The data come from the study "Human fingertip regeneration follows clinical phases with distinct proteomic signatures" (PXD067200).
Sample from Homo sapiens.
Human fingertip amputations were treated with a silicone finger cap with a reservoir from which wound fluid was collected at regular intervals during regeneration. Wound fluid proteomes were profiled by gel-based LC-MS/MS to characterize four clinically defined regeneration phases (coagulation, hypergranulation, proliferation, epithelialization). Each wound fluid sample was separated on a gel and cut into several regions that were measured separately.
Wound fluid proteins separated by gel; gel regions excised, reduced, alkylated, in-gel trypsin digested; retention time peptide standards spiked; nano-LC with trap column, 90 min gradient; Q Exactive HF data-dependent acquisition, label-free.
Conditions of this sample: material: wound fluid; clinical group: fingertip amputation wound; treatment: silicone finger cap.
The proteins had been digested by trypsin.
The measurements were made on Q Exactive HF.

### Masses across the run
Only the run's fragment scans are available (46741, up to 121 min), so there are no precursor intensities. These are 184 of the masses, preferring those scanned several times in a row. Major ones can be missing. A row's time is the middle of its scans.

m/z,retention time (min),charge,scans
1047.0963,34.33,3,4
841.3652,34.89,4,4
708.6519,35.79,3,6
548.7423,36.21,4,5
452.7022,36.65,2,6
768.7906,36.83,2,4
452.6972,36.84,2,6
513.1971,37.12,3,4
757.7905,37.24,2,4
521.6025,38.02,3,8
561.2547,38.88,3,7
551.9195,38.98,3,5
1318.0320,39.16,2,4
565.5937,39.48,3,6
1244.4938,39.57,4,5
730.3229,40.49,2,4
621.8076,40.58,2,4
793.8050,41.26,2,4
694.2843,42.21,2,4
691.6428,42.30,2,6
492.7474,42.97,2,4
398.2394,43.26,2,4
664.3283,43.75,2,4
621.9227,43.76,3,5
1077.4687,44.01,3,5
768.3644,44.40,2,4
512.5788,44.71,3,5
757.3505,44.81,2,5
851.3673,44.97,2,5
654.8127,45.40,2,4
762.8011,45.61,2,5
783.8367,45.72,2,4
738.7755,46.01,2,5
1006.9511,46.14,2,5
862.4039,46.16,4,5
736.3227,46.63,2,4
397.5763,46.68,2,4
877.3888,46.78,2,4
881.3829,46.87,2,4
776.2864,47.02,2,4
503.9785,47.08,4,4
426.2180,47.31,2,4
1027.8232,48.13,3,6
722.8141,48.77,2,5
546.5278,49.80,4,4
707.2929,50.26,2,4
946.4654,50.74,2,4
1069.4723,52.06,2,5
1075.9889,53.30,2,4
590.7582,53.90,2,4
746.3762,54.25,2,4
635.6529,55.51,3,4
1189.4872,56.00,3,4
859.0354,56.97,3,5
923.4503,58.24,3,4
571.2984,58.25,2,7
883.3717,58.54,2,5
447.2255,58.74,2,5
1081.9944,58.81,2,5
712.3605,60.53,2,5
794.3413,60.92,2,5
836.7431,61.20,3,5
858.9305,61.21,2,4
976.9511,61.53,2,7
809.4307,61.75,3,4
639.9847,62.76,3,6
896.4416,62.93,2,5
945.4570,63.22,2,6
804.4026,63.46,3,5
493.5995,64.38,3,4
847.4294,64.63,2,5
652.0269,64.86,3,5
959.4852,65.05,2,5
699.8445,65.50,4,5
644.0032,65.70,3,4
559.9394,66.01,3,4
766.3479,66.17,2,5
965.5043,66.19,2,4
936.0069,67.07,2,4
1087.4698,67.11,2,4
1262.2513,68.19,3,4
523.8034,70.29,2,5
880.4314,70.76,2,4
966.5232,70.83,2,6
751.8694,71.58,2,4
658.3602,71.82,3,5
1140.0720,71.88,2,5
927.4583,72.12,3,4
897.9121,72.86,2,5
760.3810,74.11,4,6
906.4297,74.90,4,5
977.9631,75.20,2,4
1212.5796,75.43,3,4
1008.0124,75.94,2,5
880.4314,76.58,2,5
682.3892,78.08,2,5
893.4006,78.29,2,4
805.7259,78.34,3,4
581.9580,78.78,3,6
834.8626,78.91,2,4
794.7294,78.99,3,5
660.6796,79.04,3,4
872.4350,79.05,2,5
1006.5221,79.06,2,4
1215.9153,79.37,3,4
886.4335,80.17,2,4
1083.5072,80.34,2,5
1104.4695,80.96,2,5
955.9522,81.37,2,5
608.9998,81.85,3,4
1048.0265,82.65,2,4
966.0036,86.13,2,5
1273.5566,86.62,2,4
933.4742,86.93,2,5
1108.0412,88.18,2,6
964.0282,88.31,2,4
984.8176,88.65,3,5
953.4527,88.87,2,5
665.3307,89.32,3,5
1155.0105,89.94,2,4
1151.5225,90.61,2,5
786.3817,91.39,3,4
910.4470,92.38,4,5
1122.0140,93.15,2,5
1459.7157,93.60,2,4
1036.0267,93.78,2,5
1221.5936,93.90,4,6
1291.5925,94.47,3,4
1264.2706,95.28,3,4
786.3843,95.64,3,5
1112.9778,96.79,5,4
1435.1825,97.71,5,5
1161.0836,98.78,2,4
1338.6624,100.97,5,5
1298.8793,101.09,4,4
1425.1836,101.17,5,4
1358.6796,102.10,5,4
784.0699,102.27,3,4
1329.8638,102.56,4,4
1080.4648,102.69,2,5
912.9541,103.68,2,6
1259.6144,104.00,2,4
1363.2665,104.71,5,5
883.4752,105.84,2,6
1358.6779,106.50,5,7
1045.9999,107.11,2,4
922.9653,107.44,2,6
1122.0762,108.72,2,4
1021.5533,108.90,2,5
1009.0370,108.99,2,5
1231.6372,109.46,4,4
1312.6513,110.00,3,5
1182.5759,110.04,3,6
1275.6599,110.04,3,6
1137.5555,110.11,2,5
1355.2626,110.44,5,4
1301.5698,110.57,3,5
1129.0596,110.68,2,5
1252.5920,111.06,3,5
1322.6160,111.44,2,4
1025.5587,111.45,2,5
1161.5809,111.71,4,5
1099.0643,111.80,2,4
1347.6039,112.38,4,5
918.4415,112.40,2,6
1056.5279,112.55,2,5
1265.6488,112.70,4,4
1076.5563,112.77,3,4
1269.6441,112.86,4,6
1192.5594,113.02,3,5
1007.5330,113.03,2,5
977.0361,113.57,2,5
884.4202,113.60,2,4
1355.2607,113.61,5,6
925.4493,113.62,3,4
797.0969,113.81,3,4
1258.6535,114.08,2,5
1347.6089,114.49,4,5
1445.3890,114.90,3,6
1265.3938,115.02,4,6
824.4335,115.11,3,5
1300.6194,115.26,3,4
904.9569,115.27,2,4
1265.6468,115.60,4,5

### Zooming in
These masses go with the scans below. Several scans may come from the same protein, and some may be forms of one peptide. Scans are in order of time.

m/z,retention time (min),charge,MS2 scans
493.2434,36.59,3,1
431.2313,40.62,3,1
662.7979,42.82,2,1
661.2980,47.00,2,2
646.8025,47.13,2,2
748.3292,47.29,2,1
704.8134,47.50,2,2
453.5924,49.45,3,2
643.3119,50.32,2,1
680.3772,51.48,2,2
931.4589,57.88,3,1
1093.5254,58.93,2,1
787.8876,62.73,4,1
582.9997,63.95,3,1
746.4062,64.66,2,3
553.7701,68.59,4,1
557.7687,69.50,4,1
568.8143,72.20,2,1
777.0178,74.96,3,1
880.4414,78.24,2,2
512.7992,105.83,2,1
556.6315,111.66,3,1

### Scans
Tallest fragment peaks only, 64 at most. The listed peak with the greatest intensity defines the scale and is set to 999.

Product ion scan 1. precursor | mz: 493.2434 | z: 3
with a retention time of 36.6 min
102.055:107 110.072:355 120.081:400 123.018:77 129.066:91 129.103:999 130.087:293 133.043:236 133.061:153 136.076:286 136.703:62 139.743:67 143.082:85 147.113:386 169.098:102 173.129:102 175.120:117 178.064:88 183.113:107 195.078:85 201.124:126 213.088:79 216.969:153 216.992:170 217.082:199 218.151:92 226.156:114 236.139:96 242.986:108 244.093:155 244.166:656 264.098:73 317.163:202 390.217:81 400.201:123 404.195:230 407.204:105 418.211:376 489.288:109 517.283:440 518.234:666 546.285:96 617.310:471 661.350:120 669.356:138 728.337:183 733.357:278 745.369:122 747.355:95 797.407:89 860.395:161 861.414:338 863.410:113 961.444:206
Annotation: {"y1 +K": 147.113, "y2 +P": 244.166, "y3 +C(+57.02)": 404.195, "y4 +N": 518.234, "y5 +V": 617.310, "y6 +Q": 745.369, "y7 +D": 860.395, "y8 +T": 961.444, "b2 +(+57.02)-KM": 317.163, "b3 +T": 418.211, "b4 +V": 517.283, "b6 +TD": 733.357, "b7 +Q": 861.414, "y1-H2O": 129.103, "y1-NH3": 130.087, "y2-H2O": 226.156, "y6-NH3": 728.337, "b3-H2O": 400.201, "a3": 390.217, "a4": 489.288, "TV-CO internal": 173.129, "TV-H2O internal": 183.113, "TV internal": 201.124, "TD internal": 217.082, "DQ internal": 244.093, "imm. C(cam)": 133.043}
Matches:
#1 (+57.02)-KMTVTDQVNC(+57.02)PK | 0.55
#2 K(+57.02)MTVTDQVNC(+57.02)PK | 0.15
#3 something else | 0.30
Positional isomers that this scan does not fully resolve.
From: Apolipoprotein D (APOD, P05090), if the peptide is right

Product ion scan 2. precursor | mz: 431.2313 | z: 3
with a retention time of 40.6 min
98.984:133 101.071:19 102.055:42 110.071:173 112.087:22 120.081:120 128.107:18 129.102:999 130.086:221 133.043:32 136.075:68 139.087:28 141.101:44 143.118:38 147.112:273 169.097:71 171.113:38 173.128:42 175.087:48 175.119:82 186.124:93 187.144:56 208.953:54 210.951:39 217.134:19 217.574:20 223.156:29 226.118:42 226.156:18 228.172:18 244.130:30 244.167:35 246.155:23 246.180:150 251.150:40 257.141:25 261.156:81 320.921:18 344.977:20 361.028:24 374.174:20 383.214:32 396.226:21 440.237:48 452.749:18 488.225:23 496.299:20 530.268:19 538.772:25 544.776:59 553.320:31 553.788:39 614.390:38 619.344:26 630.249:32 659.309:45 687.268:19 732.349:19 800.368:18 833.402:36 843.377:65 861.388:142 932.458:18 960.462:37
Annotation: {"y1 +K": 147.112, "y2 +V": 246.180, "y5 +PFE": 619.344, "y7 2+ +ER": 452.749, "y8 2+ +W(+15.99)": 553.788, "b2 +GK": 186.124, "y1-H2O": 129.102, "y1-NH3": 130.086, "y2-H2O": 228.172, "y8-H2O 2+": 544.776, "b2-NH3": 169.097, "PFE internal": 374.174, "W(+15.99)ER internal": 488.225, "ERPF internal": 530.268, "imm. E": 102.055, "imm. R-NH3": 112.087, "imm. F": 120.081}
Matches:
#1 GKW(+15.99)ERPFEVK | 0.70
#2 something else | 0.30
From: Alpha-1-antitrypsin (SERPINA1, P01009), if the peptide is right

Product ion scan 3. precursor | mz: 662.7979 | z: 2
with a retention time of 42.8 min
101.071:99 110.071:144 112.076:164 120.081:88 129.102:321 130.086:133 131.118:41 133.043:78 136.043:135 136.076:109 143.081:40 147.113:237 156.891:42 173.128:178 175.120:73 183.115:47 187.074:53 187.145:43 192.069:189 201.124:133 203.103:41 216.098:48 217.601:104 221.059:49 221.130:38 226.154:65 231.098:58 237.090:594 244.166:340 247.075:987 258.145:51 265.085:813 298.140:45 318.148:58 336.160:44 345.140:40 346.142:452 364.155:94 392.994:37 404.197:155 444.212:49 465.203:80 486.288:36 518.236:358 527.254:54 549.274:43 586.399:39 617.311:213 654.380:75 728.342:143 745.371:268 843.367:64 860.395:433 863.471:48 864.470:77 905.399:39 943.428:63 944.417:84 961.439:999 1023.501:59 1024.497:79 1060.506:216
Annotation: {"y1 +K": 147.113, "y2 +P": 244.166, "y3 +C(+57.02)": 404.197, "y4 +N": 518.236, "y5 +V": 617.311, "y6 +Q": 745.371, "y7 +D": 860.395, "y8 +T": 961.439, "y9 +V": 1060.506, "b2 +M(+31.99)T": 265.085, "b3 +V": 364.155, "b4 +T": 465.203, "y1-H2O": 129.102, "y1-NH3": 130.086, "y2-H2O": 226.154, "y6-NH3": 728.342, "y7-NH3": 843.367, "y8-H2O": 943.428, "y8-NH3": 944.417, "b2-H2O": 247.075, "b3-H2O": 346.142, "a1": 136.043, "a2": 237.090, "a3": 336.160, "TV-CO internal": 173.128, "TV-H2O internal": 183.115, "TV internal": 201.124, "TDQ internal": 345.140, "VTDQ internal": 444.212, "imm. Q": 101.071, "imm. C(cam)": 133.043}
Matches:
#1 M(+31.99)TVTDQVNC(+57.02)PK | 0.85
#2 something else | 0.15
From: Apolipoprotein D (APOD, P05090)

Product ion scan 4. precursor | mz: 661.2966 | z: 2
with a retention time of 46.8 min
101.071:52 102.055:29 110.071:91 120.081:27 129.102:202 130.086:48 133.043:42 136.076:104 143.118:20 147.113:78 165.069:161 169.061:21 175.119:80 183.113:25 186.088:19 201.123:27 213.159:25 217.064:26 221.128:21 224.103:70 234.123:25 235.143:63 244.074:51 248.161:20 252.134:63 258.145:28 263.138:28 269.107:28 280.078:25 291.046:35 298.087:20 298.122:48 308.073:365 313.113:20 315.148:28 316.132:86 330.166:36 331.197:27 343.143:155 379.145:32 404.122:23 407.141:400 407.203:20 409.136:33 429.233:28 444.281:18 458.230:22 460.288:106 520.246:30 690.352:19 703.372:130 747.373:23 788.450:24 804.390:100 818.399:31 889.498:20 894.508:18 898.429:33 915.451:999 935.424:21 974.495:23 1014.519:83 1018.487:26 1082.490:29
Annotation: {"y1 +R": 175.119, "y4 +TAI": 460.288, "y6 +QD": 703.372, "y7 +D": 818.399, "y8 +P": 915.451, "y8 2+": 458.230, "y9 +V": 1014.519, "b2 +M(+15.99)C(+57.02)": 308.073, "b3 +V": 407.141, "y8-NH3": 898.429, "b2-CH4SO": 244.074, "b3-CH4SO": 343.143, "a2": 280.078, "a3": 379.145, "imm. Q": 101.071, "imm. C(cam)": 133.043}
Matches:
#1 M(+15.99)C(+57.02)VPDQDTAIR | 0.99
From: Immunoglobulin heavy constant mu (IGHM, P01871) (or a close relative)

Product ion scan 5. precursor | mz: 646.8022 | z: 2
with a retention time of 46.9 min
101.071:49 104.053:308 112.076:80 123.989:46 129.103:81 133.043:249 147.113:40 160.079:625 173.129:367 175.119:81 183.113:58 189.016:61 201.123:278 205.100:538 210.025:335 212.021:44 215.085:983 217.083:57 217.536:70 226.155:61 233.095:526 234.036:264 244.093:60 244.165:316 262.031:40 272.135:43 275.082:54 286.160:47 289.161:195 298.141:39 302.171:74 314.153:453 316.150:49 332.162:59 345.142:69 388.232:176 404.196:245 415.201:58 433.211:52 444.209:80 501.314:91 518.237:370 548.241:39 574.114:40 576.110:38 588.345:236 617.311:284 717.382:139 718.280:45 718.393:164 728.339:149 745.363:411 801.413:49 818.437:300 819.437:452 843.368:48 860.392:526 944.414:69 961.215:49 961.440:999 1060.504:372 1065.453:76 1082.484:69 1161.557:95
Against scan 3, the neutral mass is about 31.99 Da lighter. The peaks in common include scan 3's y2, y3, y4, y5, y6, y7, y8 and y9. Shifted by that mass: that scan's b2 to 233.095, b3 to 332.162, b4 to 433.211.
Annotation: {"y1 +K": 147.113, "y2 +P": 244.165, "y3 +C(+57.02)": 404.196, "y4 +N": 518.237, "y5 +V": 617.311, "y6 +Q": 745.363, "y7 +D": 860.392, "y8 +T": 961.440, "y9 +V": 1060.504, "y10 +T": 1161.557, "b2 +MT": 233.095, "b3 +V": 332.162, "b4 +T": 433.211, "b5 +D": 548.241, "y1-H2O": 129.103, "y2-H2O": 226.155, "y6-NH3": 728.339, "y7-NH3": 843.368, "y8-NH3": 944.414, "b2-H2O": 215.085, "b3-H2O": 314.153, "b4-H2O": 415.201, "a2": 205.100, "TV-CO internal": 173.129, "TV-H2O internal": 183.113, "TV internal": 201.123, "TD internal": 217.083, "DQ internal": 244.093, "NC(+57.02) internal": 275.082, "VTD-H2O internal": 298.141, "TVT internal": 302.171, "VTD internal": 316.150, "TDQ internal": 345.142, "VTDQ internal": 444.209, "imm. Q": 101.071, "imm. M": 104.053, "imm. C(cam)": 133.043}
Matches:
#1 MTVTDQVNC(+57.02)PK | 0.99
From: Apolipoprotein D (APOD, P05090)

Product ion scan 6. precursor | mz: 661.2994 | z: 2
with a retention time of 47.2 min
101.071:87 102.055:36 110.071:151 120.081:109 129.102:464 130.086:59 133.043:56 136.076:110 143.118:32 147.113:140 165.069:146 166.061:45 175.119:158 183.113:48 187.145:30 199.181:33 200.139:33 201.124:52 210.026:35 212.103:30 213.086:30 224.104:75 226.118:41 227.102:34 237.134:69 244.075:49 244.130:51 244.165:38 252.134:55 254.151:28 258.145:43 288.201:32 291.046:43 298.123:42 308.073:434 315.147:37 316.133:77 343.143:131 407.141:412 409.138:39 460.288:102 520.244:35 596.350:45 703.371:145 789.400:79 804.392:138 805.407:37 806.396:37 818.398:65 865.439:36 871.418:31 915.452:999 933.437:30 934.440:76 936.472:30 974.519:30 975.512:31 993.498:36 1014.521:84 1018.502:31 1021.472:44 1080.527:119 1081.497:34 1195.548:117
Same precursor as scan 4 and at about the same time. Shared peaks include scan 4's b2, b3, y1, y4, y6, y7, y8 and y9.
Annotation: {"y1 +R": 175.119, "y2 +I": 288.201, "y4 +TA": 460.288, "y6 +QD": 703.371, "y7 +D": 818.398, "y8 +P": 915.452, "y9 +V": 1014.521, "b2 +M(+15.99)C(+57.02)": 308.073, "b3 +V": 407.141, "b2-CH4SO": 244.075, "b3-CH4SO": 343.143, "PD internal": 213.086, "imm. Q": 101.071, "imm. C(cam)": 133.043}
Matches:
#1 M(+15.99)C(+57.02)VPDQDTAIR | 0.99
From: Immunoglobulin heavy constant mu (IGHM, P01871) (or a close relative)

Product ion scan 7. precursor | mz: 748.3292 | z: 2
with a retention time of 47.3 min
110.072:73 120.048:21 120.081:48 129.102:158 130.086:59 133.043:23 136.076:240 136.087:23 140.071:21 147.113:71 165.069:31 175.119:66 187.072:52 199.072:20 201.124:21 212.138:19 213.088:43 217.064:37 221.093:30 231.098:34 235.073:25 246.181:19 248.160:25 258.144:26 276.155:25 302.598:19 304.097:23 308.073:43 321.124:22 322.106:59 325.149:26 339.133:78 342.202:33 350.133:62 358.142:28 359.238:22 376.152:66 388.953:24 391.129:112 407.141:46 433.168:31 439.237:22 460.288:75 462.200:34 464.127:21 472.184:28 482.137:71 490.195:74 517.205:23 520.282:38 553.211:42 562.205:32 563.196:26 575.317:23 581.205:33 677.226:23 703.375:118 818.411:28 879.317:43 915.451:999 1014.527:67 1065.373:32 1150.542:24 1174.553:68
Relative to scan 6, the neutral mass is about 174.06 Da heavier. Recurring here: that scan's y1, y4, y6, y7, y8 and y9. Moved by the same mass: that scan's b2 to 482.137 (b4 here), b3 to 581.205 (b5 here).
Annotation: {"y1 +R": 175.119, "y3 +AI": 359.238, "y4 +T": 460.288, "y5 +D": 575.317, "y6 +Q": 703.375, "y7 +D": 818.411, "y8 +P": 915.451, "y9 +V": 1014.527, "y10 +C(+57.02)": 1174.553, "b3 +SSM(+15.99)": 322.106, "b4 +C(+57.02)": 482.137, "b5 +V": 581.205, "b3-H2O": 304.097, "b4-H2O": 464.127, "b5-CH4SO": 517.205, "b5-H2O": 563.196, "a5": 553.211, "PD internal": 213.088, "SM(+15.99)-H2O internal": 217.064, "SM(+15.99) internal": 235.073, "M(+15.99)C(+57.02) internal": 308.073, "M(+15.99)C(+57.02)V internal": 407.141, "C(+57.02)VPD internal": 472.184, "imm. C(cam)": 133.043}
Matches:
#1 SSM(+15.99)C(+57.02)VPDQDTAIR | 0.99
From: Immunoglobulin heavy constant mu (IGHM, P01871) (or a close relative)

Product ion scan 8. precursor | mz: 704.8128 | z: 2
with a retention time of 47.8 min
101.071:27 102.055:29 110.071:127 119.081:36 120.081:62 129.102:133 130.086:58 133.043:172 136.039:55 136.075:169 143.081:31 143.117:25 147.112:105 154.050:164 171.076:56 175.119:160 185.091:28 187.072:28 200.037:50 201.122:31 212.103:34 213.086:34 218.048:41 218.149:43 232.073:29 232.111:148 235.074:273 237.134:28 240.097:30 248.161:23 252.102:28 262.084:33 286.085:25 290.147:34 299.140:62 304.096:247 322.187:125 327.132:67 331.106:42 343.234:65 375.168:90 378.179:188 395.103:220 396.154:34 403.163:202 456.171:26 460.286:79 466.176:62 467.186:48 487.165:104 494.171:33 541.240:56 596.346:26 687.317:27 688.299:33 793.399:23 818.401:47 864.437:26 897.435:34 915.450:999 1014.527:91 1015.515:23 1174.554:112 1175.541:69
Compared with scan 6, the neutral mass is about 87.03 Da heavier. The peaks in common include that scan's y1, y4, y7, y8 and y9. Shifted by that mass: that scan's b2 to 395.103 (b3 here), b3 to 494.171 (b4 here).
Annotation: {"y1 +R": 175.119, "y4 +TAI": 460.286, "y7 +DQD": 818.401, "y8 +P": 915.450, "y9 +V": 1014.527, "y10 +C(+57.02)": 1174.554, "b2 +SM(+15.99)": 235.074, "b3 +C(+57.02)": 395.103, "b4 +V": 494.171, "y8-H2O": 897.435, "b2-CH4SO": 171.076, "b3-CH4SO": 331.106, "a4": 466.176, "PDQD internal": 456.171, "imm. Q": 101.071, "imm. C(cam)": 133.043}
Matches:
#1 SM(+15.99)C(+57.02)VPDQDTAIR | 0.99
From: Immunoglobulin heavy constant mu (IGHM, P01871) (or a close relative)

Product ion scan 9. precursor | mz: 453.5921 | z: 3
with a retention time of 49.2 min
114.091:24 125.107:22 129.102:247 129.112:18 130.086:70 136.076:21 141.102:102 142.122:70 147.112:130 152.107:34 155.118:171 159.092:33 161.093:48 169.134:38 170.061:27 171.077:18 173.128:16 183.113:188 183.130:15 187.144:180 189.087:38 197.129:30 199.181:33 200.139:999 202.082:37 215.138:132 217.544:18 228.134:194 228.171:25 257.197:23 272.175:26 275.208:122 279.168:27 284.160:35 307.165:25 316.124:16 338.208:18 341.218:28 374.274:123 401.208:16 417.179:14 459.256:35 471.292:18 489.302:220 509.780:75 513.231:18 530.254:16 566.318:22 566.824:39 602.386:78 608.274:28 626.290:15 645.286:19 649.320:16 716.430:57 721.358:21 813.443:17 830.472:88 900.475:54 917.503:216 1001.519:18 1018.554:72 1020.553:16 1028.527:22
Annotation: {"y1 +K": 147.112, "y2 +K": 275.208, "y3 +V": 374.274, "y4 +D": 489.302, "y5 +I": 602.386, "y6 +N": 716.430, "y7 +N": 830.472, "y8 +S": 917.503, "y8 2+": 459.256, "y9 +T": 1018.554, "y9 2+": 509.780, "y10 2+ +L": 566.318, "b2 +NI": 228.134, "b3 +L": 341.218, "y1-H2O": 129.102, "y1-NH3": 130.086, "y2-H2O": 257.197, "y4-H2O": 471.292, "y7-NH3": 813.443, "y8-NH3": 900.475, "y9-NH3": 1001.519, "a2": 200.139, "TS-CO internal": 161.093, "TS-H2O internal": 171.077, "LT-CO internal": 187.144, "TS internal": 189.087, "LT-H2O internal": 197.129, "SN internal": 202.082, "LT internal": 215.138, "VK internal": 228.171, "SNN internal": 316.124}
Matches:
#1 NILTSNNIDVKK | 0.99
From: Apolipoprotein D (APOD, P05090)

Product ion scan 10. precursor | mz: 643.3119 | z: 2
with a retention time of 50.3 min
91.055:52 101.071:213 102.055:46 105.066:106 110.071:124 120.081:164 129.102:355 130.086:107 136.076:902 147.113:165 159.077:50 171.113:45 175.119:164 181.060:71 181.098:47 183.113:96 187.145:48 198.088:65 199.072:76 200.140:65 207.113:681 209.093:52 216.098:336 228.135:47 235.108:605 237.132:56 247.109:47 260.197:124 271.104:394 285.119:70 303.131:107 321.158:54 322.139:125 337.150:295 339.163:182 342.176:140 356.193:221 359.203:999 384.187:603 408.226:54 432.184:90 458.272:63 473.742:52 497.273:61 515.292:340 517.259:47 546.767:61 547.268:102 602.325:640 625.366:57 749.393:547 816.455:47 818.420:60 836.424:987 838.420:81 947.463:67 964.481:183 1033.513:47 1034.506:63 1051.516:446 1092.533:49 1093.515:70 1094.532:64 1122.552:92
Annotation: {"y1 +R": 175.119, "y3 +PS": 359.203, "y4 +V": 458.272, "y5 +G": 515.292, "y6 +S": 602.325, "y7 +F": 749.393, "y8 +S": 836.424, "y9 +Q": 964.481, "y10 +S": 1051.516, "y11 +A": 1122.552, "b2 +YA": 235.108, "b3 +S": 322.139, "y3-NH3": 342.176, "y8-H2O": 818.420, "y9-NH3": 947.463, "y9-H2O 2+": 473.742, "y10-H2O": 1033.513, "y10-H2O 2+": 517.259, "b4-H2O": 432.184, "a2": 207.113, "AS internal": 159.077, "SQ-H2O internal": 198.088, "SQ internal": 216.098, "SQS-H2O internal": 285.119, "SQS internal": 303.131, "imm. Q": 101.071, "imm. F": 120.081, "imm. Y": 136.076}
Matches:
#1 YASQSFSGVPSR | 0.99
From: Immunoglobulin kappa variable 6-21 (IGKV6-21, A0A0C4DH24)

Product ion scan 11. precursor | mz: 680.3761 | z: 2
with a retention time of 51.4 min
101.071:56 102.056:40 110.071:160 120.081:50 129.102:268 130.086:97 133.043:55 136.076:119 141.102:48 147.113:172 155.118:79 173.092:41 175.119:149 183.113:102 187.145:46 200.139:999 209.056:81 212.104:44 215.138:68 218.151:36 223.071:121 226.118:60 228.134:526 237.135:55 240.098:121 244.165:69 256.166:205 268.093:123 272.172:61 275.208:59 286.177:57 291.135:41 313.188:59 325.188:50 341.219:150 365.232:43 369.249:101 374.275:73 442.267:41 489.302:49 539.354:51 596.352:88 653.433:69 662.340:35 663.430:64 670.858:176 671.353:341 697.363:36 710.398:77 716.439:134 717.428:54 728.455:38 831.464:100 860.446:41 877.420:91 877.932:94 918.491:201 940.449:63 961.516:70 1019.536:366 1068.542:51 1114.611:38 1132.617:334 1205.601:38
Against scan 9, the neutral mass is about 0.98 Da heavier. The peaks in common include scan 9's b2, b3, y1, y2, y3 and y4. Shifted by that mass: that scan's y7 to 831.464, y8 to 918.491, y9 to 1019.536.
Annotation: {"y1 +K": 147.113, "y2 +K": 275.208, "y3 +V": 374.275, "y4 +D": 489.302, "y7 +N(+0.98)NI": 831.464, "y8 +S": 918.491, "y9 +T": 1019.536, "y10 +L": 1132.617, "b2 +NI": 228.134, "b3 +L": 341.219, "b4 +T": 442.267, "y1-H2O": 129.102, "y1-NH3": 130.086, "y10-H2O": 1114.611, "a2": 200.139, "LT-CO internal": 187.145, "LT internal": 215.138}
Matches:
#1 NILTSN(+0.98)NIDVKK | 0.95
From: Apolipoprotein D (APOD, P05090)

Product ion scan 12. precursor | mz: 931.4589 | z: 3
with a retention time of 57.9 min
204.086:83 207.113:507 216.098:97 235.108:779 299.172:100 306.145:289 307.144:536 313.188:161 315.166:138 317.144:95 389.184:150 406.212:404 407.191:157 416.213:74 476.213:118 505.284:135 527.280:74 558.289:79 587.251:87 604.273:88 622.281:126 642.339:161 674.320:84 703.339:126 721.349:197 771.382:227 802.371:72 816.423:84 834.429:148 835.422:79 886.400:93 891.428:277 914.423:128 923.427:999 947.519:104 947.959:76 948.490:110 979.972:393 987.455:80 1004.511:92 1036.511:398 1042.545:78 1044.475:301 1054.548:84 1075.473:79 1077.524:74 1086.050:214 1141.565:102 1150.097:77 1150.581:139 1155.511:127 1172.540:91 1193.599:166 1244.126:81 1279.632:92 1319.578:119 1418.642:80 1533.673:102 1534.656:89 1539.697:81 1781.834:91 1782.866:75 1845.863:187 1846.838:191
Annotation: {"y2 +C(+57.02)K": 307.144, "y3 +V": 406.212, "y4 +V": 505.284, "y5 +H": 642.339, "y6 +E": 771.382, "y7 +D": 886.400, "y8 +T": 987.455, "y9 +G": 1044.475, "y10 +Q": 1172.540, "y11 +M(+15.99)": 1319.578, "y12 +V": 1418.642, "y13 +D": 1533.673, "y16 +PSK": 1845.863, "y16 2+": 923.427, "y17 2+ +L": 979.972, "y18 2+ +L": 1036.511, "y19 2+ +V": 1086.050, "y21 2+ +SQ": 1193.599, "y22 2+ +T": 1244.126, "y23 2+ +A": 1279.632, "b2 +YA": 235.108, "b3 +A": 306.145, "b4 +T": 407.191, "b6 +SQ": 622.281, "b7 +V": 721.349, "b8 +L": 834.429, "b9 +L": 947.519, "y10-NH3": 1155.511, "y16-CH4SO 2+": 891.428, "y16-H2O 2+": 914.423, "y18-CH4SO 2+": 1004.511, "y19-NH3 2+": 1077.524, "y20-NH3 2+": 1141.565, "b4-H2O": 389.184, "b5-H2O": 476.213, "b6-H2O": 604.273, "b7-H2O": 703.339, "b8-H2O": 816.423, "a2": 207.113, "SQ internal": 216.098, "PSK internal": 313.188, "SQV internal": 315.166, "TSQ internal": 317.144, "TSQV internal": 416.213, "PSKDV internal": 527.280, "PSKDVM(+15.99) internal": 674.320}
Matches:
#1 YAATSQVLLPSKDVM(+15.99)QGTDEHVVC(+57.02)K | 0.99
From: Immunoglobulin heavy constant mu (IGHM, P01871)

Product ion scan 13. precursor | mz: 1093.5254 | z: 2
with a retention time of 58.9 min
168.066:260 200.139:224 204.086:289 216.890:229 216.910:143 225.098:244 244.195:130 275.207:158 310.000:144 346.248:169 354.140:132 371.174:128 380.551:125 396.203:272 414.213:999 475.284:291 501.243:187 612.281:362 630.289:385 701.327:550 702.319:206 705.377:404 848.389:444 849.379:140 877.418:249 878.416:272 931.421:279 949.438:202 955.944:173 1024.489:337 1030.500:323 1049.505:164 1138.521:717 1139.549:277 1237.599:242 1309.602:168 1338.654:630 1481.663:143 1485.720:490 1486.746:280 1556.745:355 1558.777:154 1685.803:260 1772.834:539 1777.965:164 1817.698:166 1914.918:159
Annotation: {"y2 +KK": 275.207, "y3 +A": 346.248, "y4 +E": 475.284, "y6 +TE": 705.377, "y8 +GD": 877.418, "y9 +F": 1024.489, "y10 +N": 1138.521, "y11 +V": 1237.599, "y12 +T": 1338.654, "y13 +F": 1485.720, "y14 +A": 1556.745, "y15 +E": 1685.803, "y16 +S": 1772.834, "b3 +LYH": 414.213, "b4 +S": 501.243, "b5 +E": 630.289, "b6 +A": 701.327, "b7 +F": 848.389, "b8 +T": 949.438, "b11 +VNF": 1309.602, "b13 +GD": 1481.663, "y16-NH3 2+": 878.416, "b3-H2O": 396.203, "b5-H2O": 612.281, "b8-H2O": 931.421, "b9-H2O": 1030.500, "AK internal": 200.139, "HS internal": 225.098, "HSE internal": 354.140}
Matches:
#1 LYHSEAFTVNFGDTEEAKK | 0.99
From: Alpha-1-antitrypsin (SERPINA1, P01009)

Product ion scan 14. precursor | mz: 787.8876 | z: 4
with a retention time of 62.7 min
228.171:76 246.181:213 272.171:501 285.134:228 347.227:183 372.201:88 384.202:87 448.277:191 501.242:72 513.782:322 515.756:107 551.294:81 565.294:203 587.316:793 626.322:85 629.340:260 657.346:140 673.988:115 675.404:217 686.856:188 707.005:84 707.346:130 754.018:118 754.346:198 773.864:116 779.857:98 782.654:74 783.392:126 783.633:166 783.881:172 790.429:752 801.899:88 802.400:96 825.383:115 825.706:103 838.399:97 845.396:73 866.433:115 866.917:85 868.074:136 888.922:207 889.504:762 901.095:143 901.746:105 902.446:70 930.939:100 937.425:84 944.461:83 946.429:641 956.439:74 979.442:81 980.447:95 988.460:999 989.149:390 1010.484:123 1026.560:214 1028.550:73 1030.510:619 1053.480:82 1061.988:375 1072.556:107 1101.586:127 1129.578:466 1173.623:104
Annotation: {"y2 +VK": 246.181, "y3 +T": 347.227, "y4 +T": 448.277, "y6 +QV": 675.404, "y7 +D": 790.429, "y8 +V": 889.504, "y9 +H": 1026.560, "y9 2+": 513.782, "y10 +F": 1173.623, "y10 2+": 587.316, "y13 2+ +EED": 773.864, "y14 2+ +E": 838.399, "y15 2+ +T": 888.922, "y16 2+ +D": 946.429, "y17 2+ +K": 1010.484, "y17 3+": 673.988, "y18 3+ +V": 707.005, "b3 +GKW": 372.201, "b4 +E": 501.242, "b5 +R": 657.346, "b8 +PFE": 1030.510, "b8 2+": 515.756, "b9 +V": 1129.578, "b9 2+": 565.294, "b10 2+ +K": 629.340, "b11 2+ +D": 686.856, "b13 2+ +TE": 801.899, "b14 2+ +E": 866.433, "b15 2+ +E": 930.939, "b16 2+ +D": 988.460, "b17 2+ +F": 1061.988, "b18 3+ +H": 754.018, "b20 3+ +VD": 825.383, "b21 3+ +Q": 868.074, "b22 3+ +V": 901.095, "y2-H2O": 228.171, "y16-H2O 2+": 937.425, "b16-H2O 2+": 979.442, "b17-NH3 2+": 1053.480, "a9": 1101.586, "p-H2O 4+": 783.392, "p-NH3 4+": 783.633, "FH internal": 285.134, "FHV internal": 384.202, "y18 3+ isotope": 707.346, "b18 3+ isotope": 754.346, "p-NH3 4+ isotope": 783.881, "b13 2+ isotope": 802.400}
Matches:
#1 GKWERPFEVKDTEEEDFHVDQVTTVK | 0.99
From: Alpha-1-antitrypsin (SERPINA1, P01009)

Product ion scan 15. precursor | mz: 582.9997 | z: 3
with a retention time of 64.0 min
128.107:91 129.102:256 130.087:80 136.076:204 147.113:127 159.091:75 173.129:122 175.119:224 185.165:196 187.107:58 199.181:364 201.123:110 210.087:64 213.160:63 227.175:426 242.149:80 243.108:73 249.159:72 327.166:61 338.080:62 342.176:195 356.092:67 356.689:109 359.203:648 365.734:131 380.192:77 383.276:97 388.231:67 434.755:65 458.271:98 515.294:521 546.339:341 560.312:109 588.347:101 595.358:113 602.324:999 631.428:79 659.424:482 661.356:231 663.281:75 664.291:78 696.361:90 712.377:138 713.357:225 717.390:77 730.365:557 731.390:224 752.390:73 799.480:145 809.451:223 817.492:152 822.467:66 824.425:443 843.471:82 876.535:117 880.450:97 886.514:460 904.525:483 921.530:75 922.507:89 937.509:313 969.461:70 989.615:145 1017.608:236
Annotation: {"y1 +R": 175.119, "y3 +PS": 359.203, "y4 +V": 458.271, "y5 +G": 515.294, "y6 +S": 602.324, "b2 +LL": 227.175, "y3-NH3": 342.176, "y14-NH3 2+": 752.390, "b7-H2O": 799.480, "a2": 199.181, "imm. Y": 136.076}
Matches:
#1 LLIKYAS(+27.99)QSISGVPSR | 0.55
#2 LLIK(+27.99)YASQSISGVPSR | 0.20
#3 (+27.99)-LLIKYASQSISGVPSR | 0.05
#4 something else | 0.20
Positional isomers that this scan does not fully resolve.
From: Immunoglobulin kappa variable 6D-21 (IGKV6D-21, A0A0A0MT36) (or a close relative)

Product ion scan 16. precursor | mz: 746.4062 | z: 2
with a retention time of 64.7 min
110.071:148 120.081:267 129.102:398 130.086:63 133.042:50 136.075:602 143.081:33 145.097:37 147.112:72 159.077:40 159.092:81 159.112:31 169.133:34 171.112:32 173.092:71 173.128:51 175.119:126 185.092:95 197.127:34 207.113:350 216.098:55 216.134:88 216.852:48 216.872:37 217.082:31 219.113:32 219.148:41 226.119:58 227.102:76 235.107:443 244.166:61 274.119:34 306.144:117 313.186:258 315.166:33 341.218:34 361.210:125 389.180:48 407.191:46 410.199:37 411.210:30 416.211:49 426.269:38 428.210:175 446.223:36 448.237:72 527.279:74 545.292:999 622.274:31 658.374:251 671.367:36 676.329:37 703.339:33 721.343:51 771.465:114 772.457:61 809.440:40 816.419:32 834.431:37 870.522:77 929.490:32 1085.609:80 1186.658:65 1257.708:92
Relative to scan 12, the neutral mass is about 1300.56 Da lighter. Recurring here: scan 12's b2, b3, b4, b6, b7 and b8. Moved by the same mass: that scan's y16 to 545.292 (y5 here).
Annotation: {"y3 +KDV": 361.210, "y4 +S": 448.237, "y5 +P": 545.292, "y6 +L": 658.374, "y7 +L": 771.465, "y8 +V": 870.522, "y10 +SQ": 1085.609, "y11 +T": 1186.658, "y12 +A": 1257.708, "b2 +YA": 235.107, "b3 +A": 306.144, "b4 +T": 407.191, "b6 +SQ": 622.274, "b7 +V": 721.343, "b8 +L": 834.431, "y5-H2O": 527.279, "b4-H2O": 389.180, "b7-H2O": 703.339, "b8-H2O": 816.419, "a2": 207.113, "AA internal": 143.081, "AT-CO internal": 145.097, "AT internal": 173.092, "PS internal": 185.092, "SQ internal": 216.098, "SK internal": 216.134, "PSK internal": 313.186, "SQV internal": 315.166, "QVL internal": 341.218, "TSQV internal": 416.211, "LPSK internal": 426.269, "PSKD internal": 428.210, "imm. Y": 136.075}
Matches:
#1 YAATSQVLLPSKDV | 0.99
From: Immunoglobulin heavy constant mu (IGHM, P01871) (or a close relative)

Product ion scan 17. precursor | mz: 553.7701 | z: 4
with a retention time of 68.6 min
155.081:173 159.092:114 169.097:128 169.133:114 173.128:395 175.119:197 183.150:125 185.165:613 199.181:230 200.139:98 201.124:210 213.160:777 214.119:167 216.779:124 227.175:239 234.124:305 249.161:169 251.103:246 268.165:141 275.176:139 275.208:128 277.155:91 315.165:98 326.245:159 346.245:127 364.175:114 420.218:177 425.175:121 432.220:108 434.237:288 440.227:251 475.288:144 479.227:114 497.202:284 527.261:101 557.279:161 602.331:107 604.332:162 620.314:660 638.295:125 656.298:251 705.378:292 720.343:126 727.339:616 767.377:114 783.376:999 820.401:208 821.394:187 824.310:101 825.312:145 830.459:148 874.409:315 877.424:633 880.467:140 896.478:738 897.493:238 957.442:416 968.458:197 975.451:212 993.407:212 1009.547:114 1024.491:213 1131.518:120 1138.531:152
Annotation: -
Matches: none found

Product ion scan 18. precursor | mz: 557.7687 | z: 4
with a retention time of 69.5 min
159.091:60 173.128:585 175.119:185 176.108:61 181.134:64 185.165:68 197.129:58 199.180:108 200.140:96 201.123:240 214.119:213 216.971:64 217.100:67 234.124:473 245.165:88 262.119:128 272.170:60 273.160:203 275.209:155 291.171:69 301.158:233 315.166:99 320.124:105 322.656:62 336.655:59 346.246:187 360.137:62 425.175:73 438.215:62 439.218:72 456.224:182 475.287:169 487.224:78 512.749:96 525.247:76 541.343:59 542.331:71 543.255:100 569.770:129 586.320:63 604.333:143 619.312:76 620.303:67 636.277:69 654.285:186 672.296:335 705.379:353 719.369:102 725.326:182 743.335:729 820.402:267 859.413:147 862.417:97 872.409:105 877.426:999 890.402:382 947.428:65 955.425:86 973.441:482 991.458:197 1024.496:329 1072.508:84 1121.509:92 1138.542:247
Against scan 13, this peptide measures about 42.01 Da heavier. Shared peaks include scan 13's y2, y3, y4, y6, y8, y9 and y10. Moved by the same mass: that scan's b3 to 456.224, b4 to 543.255, b5 to 672.296, b6 to 743.335, b7 to 890.402.
Annotation: {"y2 +KK": 275.209, "y3 +A": 346.246, "y4 +E": 475.287, "y5 +E": 604.333, "y6 +T": 705.379, "y7 +D": 820.402, "y8 +G": 877.426, "y8 2+": 439.218, "y9 +F": 1024.496, "y9 2+": 512.749, "y10 +N": 1138.542, "y10 2+": 569.770, "y11 2+ +V": 619.312, "b3 +(+42.01)-LYH": 456.224, "b4 +S": 543.255, "b5 +E": 672.296, "b5 2+": 336.655, "b6 +A": 743.335, "b7 +F": 890.402, "b8 +T": 991.458, "y5-H2O": 586.320, "y8-H2O": 859.413, "y10-NH3": 1121.509, "b2-H2O": 301.158, "b3-H2O": 438.215, "b4-H2O": 525.247, "b5-H2O": 654.285, "b6-H2O": 725.326, "b7-H2O": 872.409, "b8-H2O": 973.441, "b8-H2O 2+": 487.224, "b9-H2O": 1072.508, "a2": 291.171, "TV-CO internal": 173.128, "AK internal": 200.140, "TV internal": 201.123, "VN internal": 214.119, "NF-CO internal": 234.124, "NF internal": 262.119, "TVN internal": 315.166, "FGD internal": 320.124, "HSEA internal": 425.175}
Matches:
#1 (+42.01)-LYHSEAFTVNFGDTEEAKK | 0.85
#2 something else | 0.15
From: Alpha-1-antitrypsin (SERPINA1, P01009)

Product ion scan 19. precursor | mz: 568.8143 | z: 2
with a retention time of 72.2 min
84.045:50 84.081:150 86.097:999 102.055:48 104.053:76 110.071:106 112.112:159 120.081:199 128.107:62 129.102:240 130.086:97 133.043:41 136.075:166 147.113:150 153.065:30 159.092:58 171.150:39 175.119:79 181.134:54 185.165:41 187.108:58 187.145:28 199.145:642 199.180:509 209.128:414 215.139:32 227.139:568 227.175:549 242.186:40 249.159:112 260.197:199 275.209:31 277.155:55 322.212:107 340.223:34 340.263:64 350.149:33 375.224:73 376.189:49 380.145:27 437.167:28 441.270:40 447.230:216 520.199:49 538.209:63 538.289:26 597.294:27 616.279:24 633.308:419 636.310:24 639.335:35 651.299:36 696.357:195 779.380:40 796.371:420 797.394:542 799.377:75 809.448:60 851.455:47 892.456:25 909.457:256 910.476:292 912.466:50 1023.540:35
Annotation: {"y1 +K": 147.113, "y2 +L": 260.197, "y3 +D": 375.224, "y4 +Y": 538.289, "y5 +T": 639.335, "y6 +G": 696.357, "b2 +(+26.02)-LS": 227.139, "b3 +I": 340.223, "b4 +T": 441.270, "y1-H2O": 129.102, "y1-NH3": 130.086, "y2-H2O": 242.186, "y8-NH3 2+": 447.230, "b2-H2O": 209.128, "b3-H2O": 322.212, "a1": 112.112, "a2": 199.145, "IT-CO internal": 187.145, "IT internal": 215.139, "TYD internal": 380.145, "GTYD internal": 437.167, "imm. K-NH3": 84.081, "imm. L/I": 86.097, "imm. Y": 136.075}
Matches:
#1 (+26.02)-LSITGTYDLK | 0.80
#2 something else | 0.20
From: Alpha-1-antitrypsin (SERPINA1, P01009), if the peptide is right

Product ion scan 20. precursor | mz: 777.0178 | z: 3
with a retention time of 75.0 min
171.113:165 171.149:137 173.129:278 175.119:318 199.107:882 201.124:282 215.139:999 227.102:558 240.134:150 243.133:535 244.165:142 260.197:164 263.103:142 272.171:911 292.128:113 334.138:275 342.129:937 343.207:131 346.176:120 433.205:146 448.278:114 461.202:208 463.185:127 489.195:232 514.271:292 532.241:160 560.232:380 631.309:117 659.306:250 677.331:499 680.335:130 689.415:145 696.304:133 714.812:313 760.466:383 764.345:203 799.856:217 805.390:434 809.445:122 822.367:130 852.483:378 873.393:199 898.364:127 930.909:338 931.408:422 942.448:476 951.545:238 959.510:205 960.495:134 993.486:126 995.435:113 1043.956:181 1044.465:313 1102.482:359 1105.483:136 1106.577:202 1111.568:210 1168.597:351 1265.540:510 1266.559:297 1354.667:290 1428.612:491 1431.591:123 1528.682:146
Annotation: -
Matches: no reliable match

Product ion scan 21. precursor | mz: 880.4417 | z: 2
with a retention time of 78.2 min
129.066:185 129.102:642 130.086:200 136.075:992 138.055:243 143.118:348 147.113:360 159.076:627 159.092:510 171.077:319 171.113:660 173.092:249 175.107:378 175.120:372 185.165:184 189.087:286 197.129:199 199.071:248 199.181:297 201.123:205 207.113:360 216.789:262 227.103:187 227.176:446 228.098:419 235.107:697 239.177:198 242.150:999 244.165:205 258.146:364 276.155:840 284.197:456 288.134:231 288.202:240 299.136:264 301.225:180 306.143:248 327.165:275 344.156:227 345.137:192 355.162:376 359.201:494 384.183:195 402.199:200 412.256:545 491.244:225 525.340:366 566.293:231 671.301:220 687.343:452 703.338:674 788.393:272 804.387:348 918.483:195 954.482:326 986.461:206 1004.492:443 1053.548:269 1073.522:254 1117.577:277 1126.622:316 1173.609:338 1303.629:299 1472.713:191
Annotation: {"y2 +GV": 175.107, "y3 +T": 276.155, "y6 +AGS": 491.244, "b2 +AV": 171.113, "b3 +L": 284.197, "b4 +Q": 412.256, "b5 +L": 525.340, "b9": 954.482, "b10 +V": 1053.548, "y3-H2O": 258.146, "y5-H2O": 402.199, "a2": 143.118, "DTAG internal": 345.137}
Matches:
#1 AVLQLNEEGVDTAGSTGV | 0.99
From: Corticosteroid-binding globulin (SERPINA6, P08185)

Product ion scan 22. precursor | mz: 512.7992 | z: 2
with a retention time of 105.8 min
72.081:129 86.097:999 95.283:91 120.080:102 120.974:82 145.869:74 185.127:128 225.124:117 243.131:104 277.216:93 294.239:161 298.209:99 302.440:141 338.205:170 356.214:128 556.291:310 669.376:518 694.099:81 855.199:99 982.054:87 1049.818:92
Annotation: {"y5": 669.376, "b2 +LE": 243.131, "b3 +L": 356.214, "b2-H2O": 225.124, "b3-H2O": 338.205, "imm. L/I": 86.097}
Matches:
#1 LELTQHKR | 0.75
#2 something else | 0.25
From: Zinc finger protein 540 (ZNF540, Q8NDQ6), if the peptide is right

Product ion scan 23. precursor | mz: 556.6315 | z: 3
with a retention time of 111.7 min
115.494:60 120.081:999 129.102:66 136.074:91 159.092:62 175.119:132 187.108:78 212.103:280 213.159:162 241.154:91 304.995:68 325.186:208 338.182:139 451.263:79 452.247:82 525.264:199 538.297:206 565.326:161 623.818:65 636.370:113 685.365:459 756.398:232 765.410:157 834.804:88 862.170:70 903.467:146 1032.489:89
Annotation: {"y1 +R": 175.119, "y2 +Y": 338.182, "y3 +L": 451.263, "y4 +S": 538.297, "y5 +F": 685.365, "y6 +A": 756.398, "y7 +F": 903.467, "b2 +(+26.02)-IT": 241.154, "b4 +PN": 452.247, "b5 +L": 565.326, "b6 +A": 636.370, "b7 +E": 765.410, "a2": 213.159, "PN internal": 212.103, "PNL internal": 325.186, "PNLAE internal": 525.264, "imm. F": 120.081, "imm. Y": 136.074}
Matches:
#1 (+26.02)-ITPNLAEFAFSLYR | 0.90
From: Alpha-1-antitrypsin (SERPINA1, P01009)

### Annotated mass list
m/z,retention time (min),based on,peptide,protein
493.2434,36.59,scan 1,(+57.02)-KMTVTDQVNC(+57.02)PK (uncertain),"APOD, if the peptide is right"
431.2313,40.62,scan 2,GKW(+15.99)ERPFEVK (uncertain),"SERPINA1, if the peptide is right"
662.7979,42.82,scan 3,M(+31.99)TVTDQVNC(+57.02)PK,APOD
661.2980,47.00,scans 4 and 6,M(+15.99)C(+57.02)VPDQDTAIR,IGHM (or a close relative)
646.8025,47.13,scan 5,MTVTDQVNC(+57.02)PK,APOD
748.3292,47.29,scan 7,SSM(+15.99)C(+57.02)VPDQDTAIR,IGHM (or a close relative)
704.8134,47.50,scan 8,SM(+15.99)C(+57.02)VPDQDTAIR,IGHM (or a close relative)
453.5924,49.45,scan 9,NILTSNNIDVKK,APOD
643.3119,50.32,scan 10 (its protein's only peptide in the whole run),YASQSFSGVPSR,IGKV6-21 (rests on one peptide)
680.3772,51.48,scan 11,NILTSN(+0.98)NIDVKK,APOD
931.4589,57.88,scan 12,YAATSQVLLPSKDVM(+15.99)QGTDEHVVC(+57.02)K,IGHM
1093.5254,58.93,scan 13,LYHSEAFTVNFGDTEEAKK,SERPINA1
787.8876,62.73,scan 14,GKWERPFEVKDTEEEDFHVDQVTTVK,SERPINA1
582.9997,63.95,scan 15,LLIKYAS(+27.99)QSISGVPSR (site uncertain),IGKV6D-21 (or a close relative)
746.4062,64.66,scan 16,YAATSQVLLPSKDV,IGHM (or a close relative)
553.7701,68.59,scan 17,not assigned,-
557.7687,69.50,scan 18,(+42.01)-LYHSEAFTVNFGDTEEAKK,SERPINA1
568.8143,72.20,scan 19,(+26.02)-LSITGTYDLK (uncertain),"SERPINA1, if the peptide is right"
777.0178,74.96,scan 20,not assigned,-
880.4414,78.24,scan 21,AVLQLNEEGVDTAGSTGV,SERPINA6
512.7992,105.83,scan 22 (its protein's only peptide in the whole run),LELTQHKR (uncertain),"ZNF540, if the peptide is right (rests on one peptide)"
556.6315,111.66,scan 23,(+26.02)-ITPNLAEFAFSLYR,SERPINA1

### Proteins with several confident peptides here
- Scans 3, 5, 9 and 11: 2 peptides of Apolipoprotein D (APOD, P05090). These scans cover residues 165-187 of its 189 residues. Scan 1 may belong here too.
- Scans 4, 6, 7, 8, 12 and 16: 5 peptides of Immunoglobulin heavy constant mu (IGHM, P01871). These scans cover residues 65-89 and 211-223 of its 474 residues. 4 of the peptides could also come from a close relative.
- Scans 13, 14, 18 and 23: 3 peptides of Alpha-1-antitrypsin (SERPINA1, P01009). These scans cover residues 50-63, 161-179 and 216-241 of its 418 residues. Scans 2 and 19 may belong here too.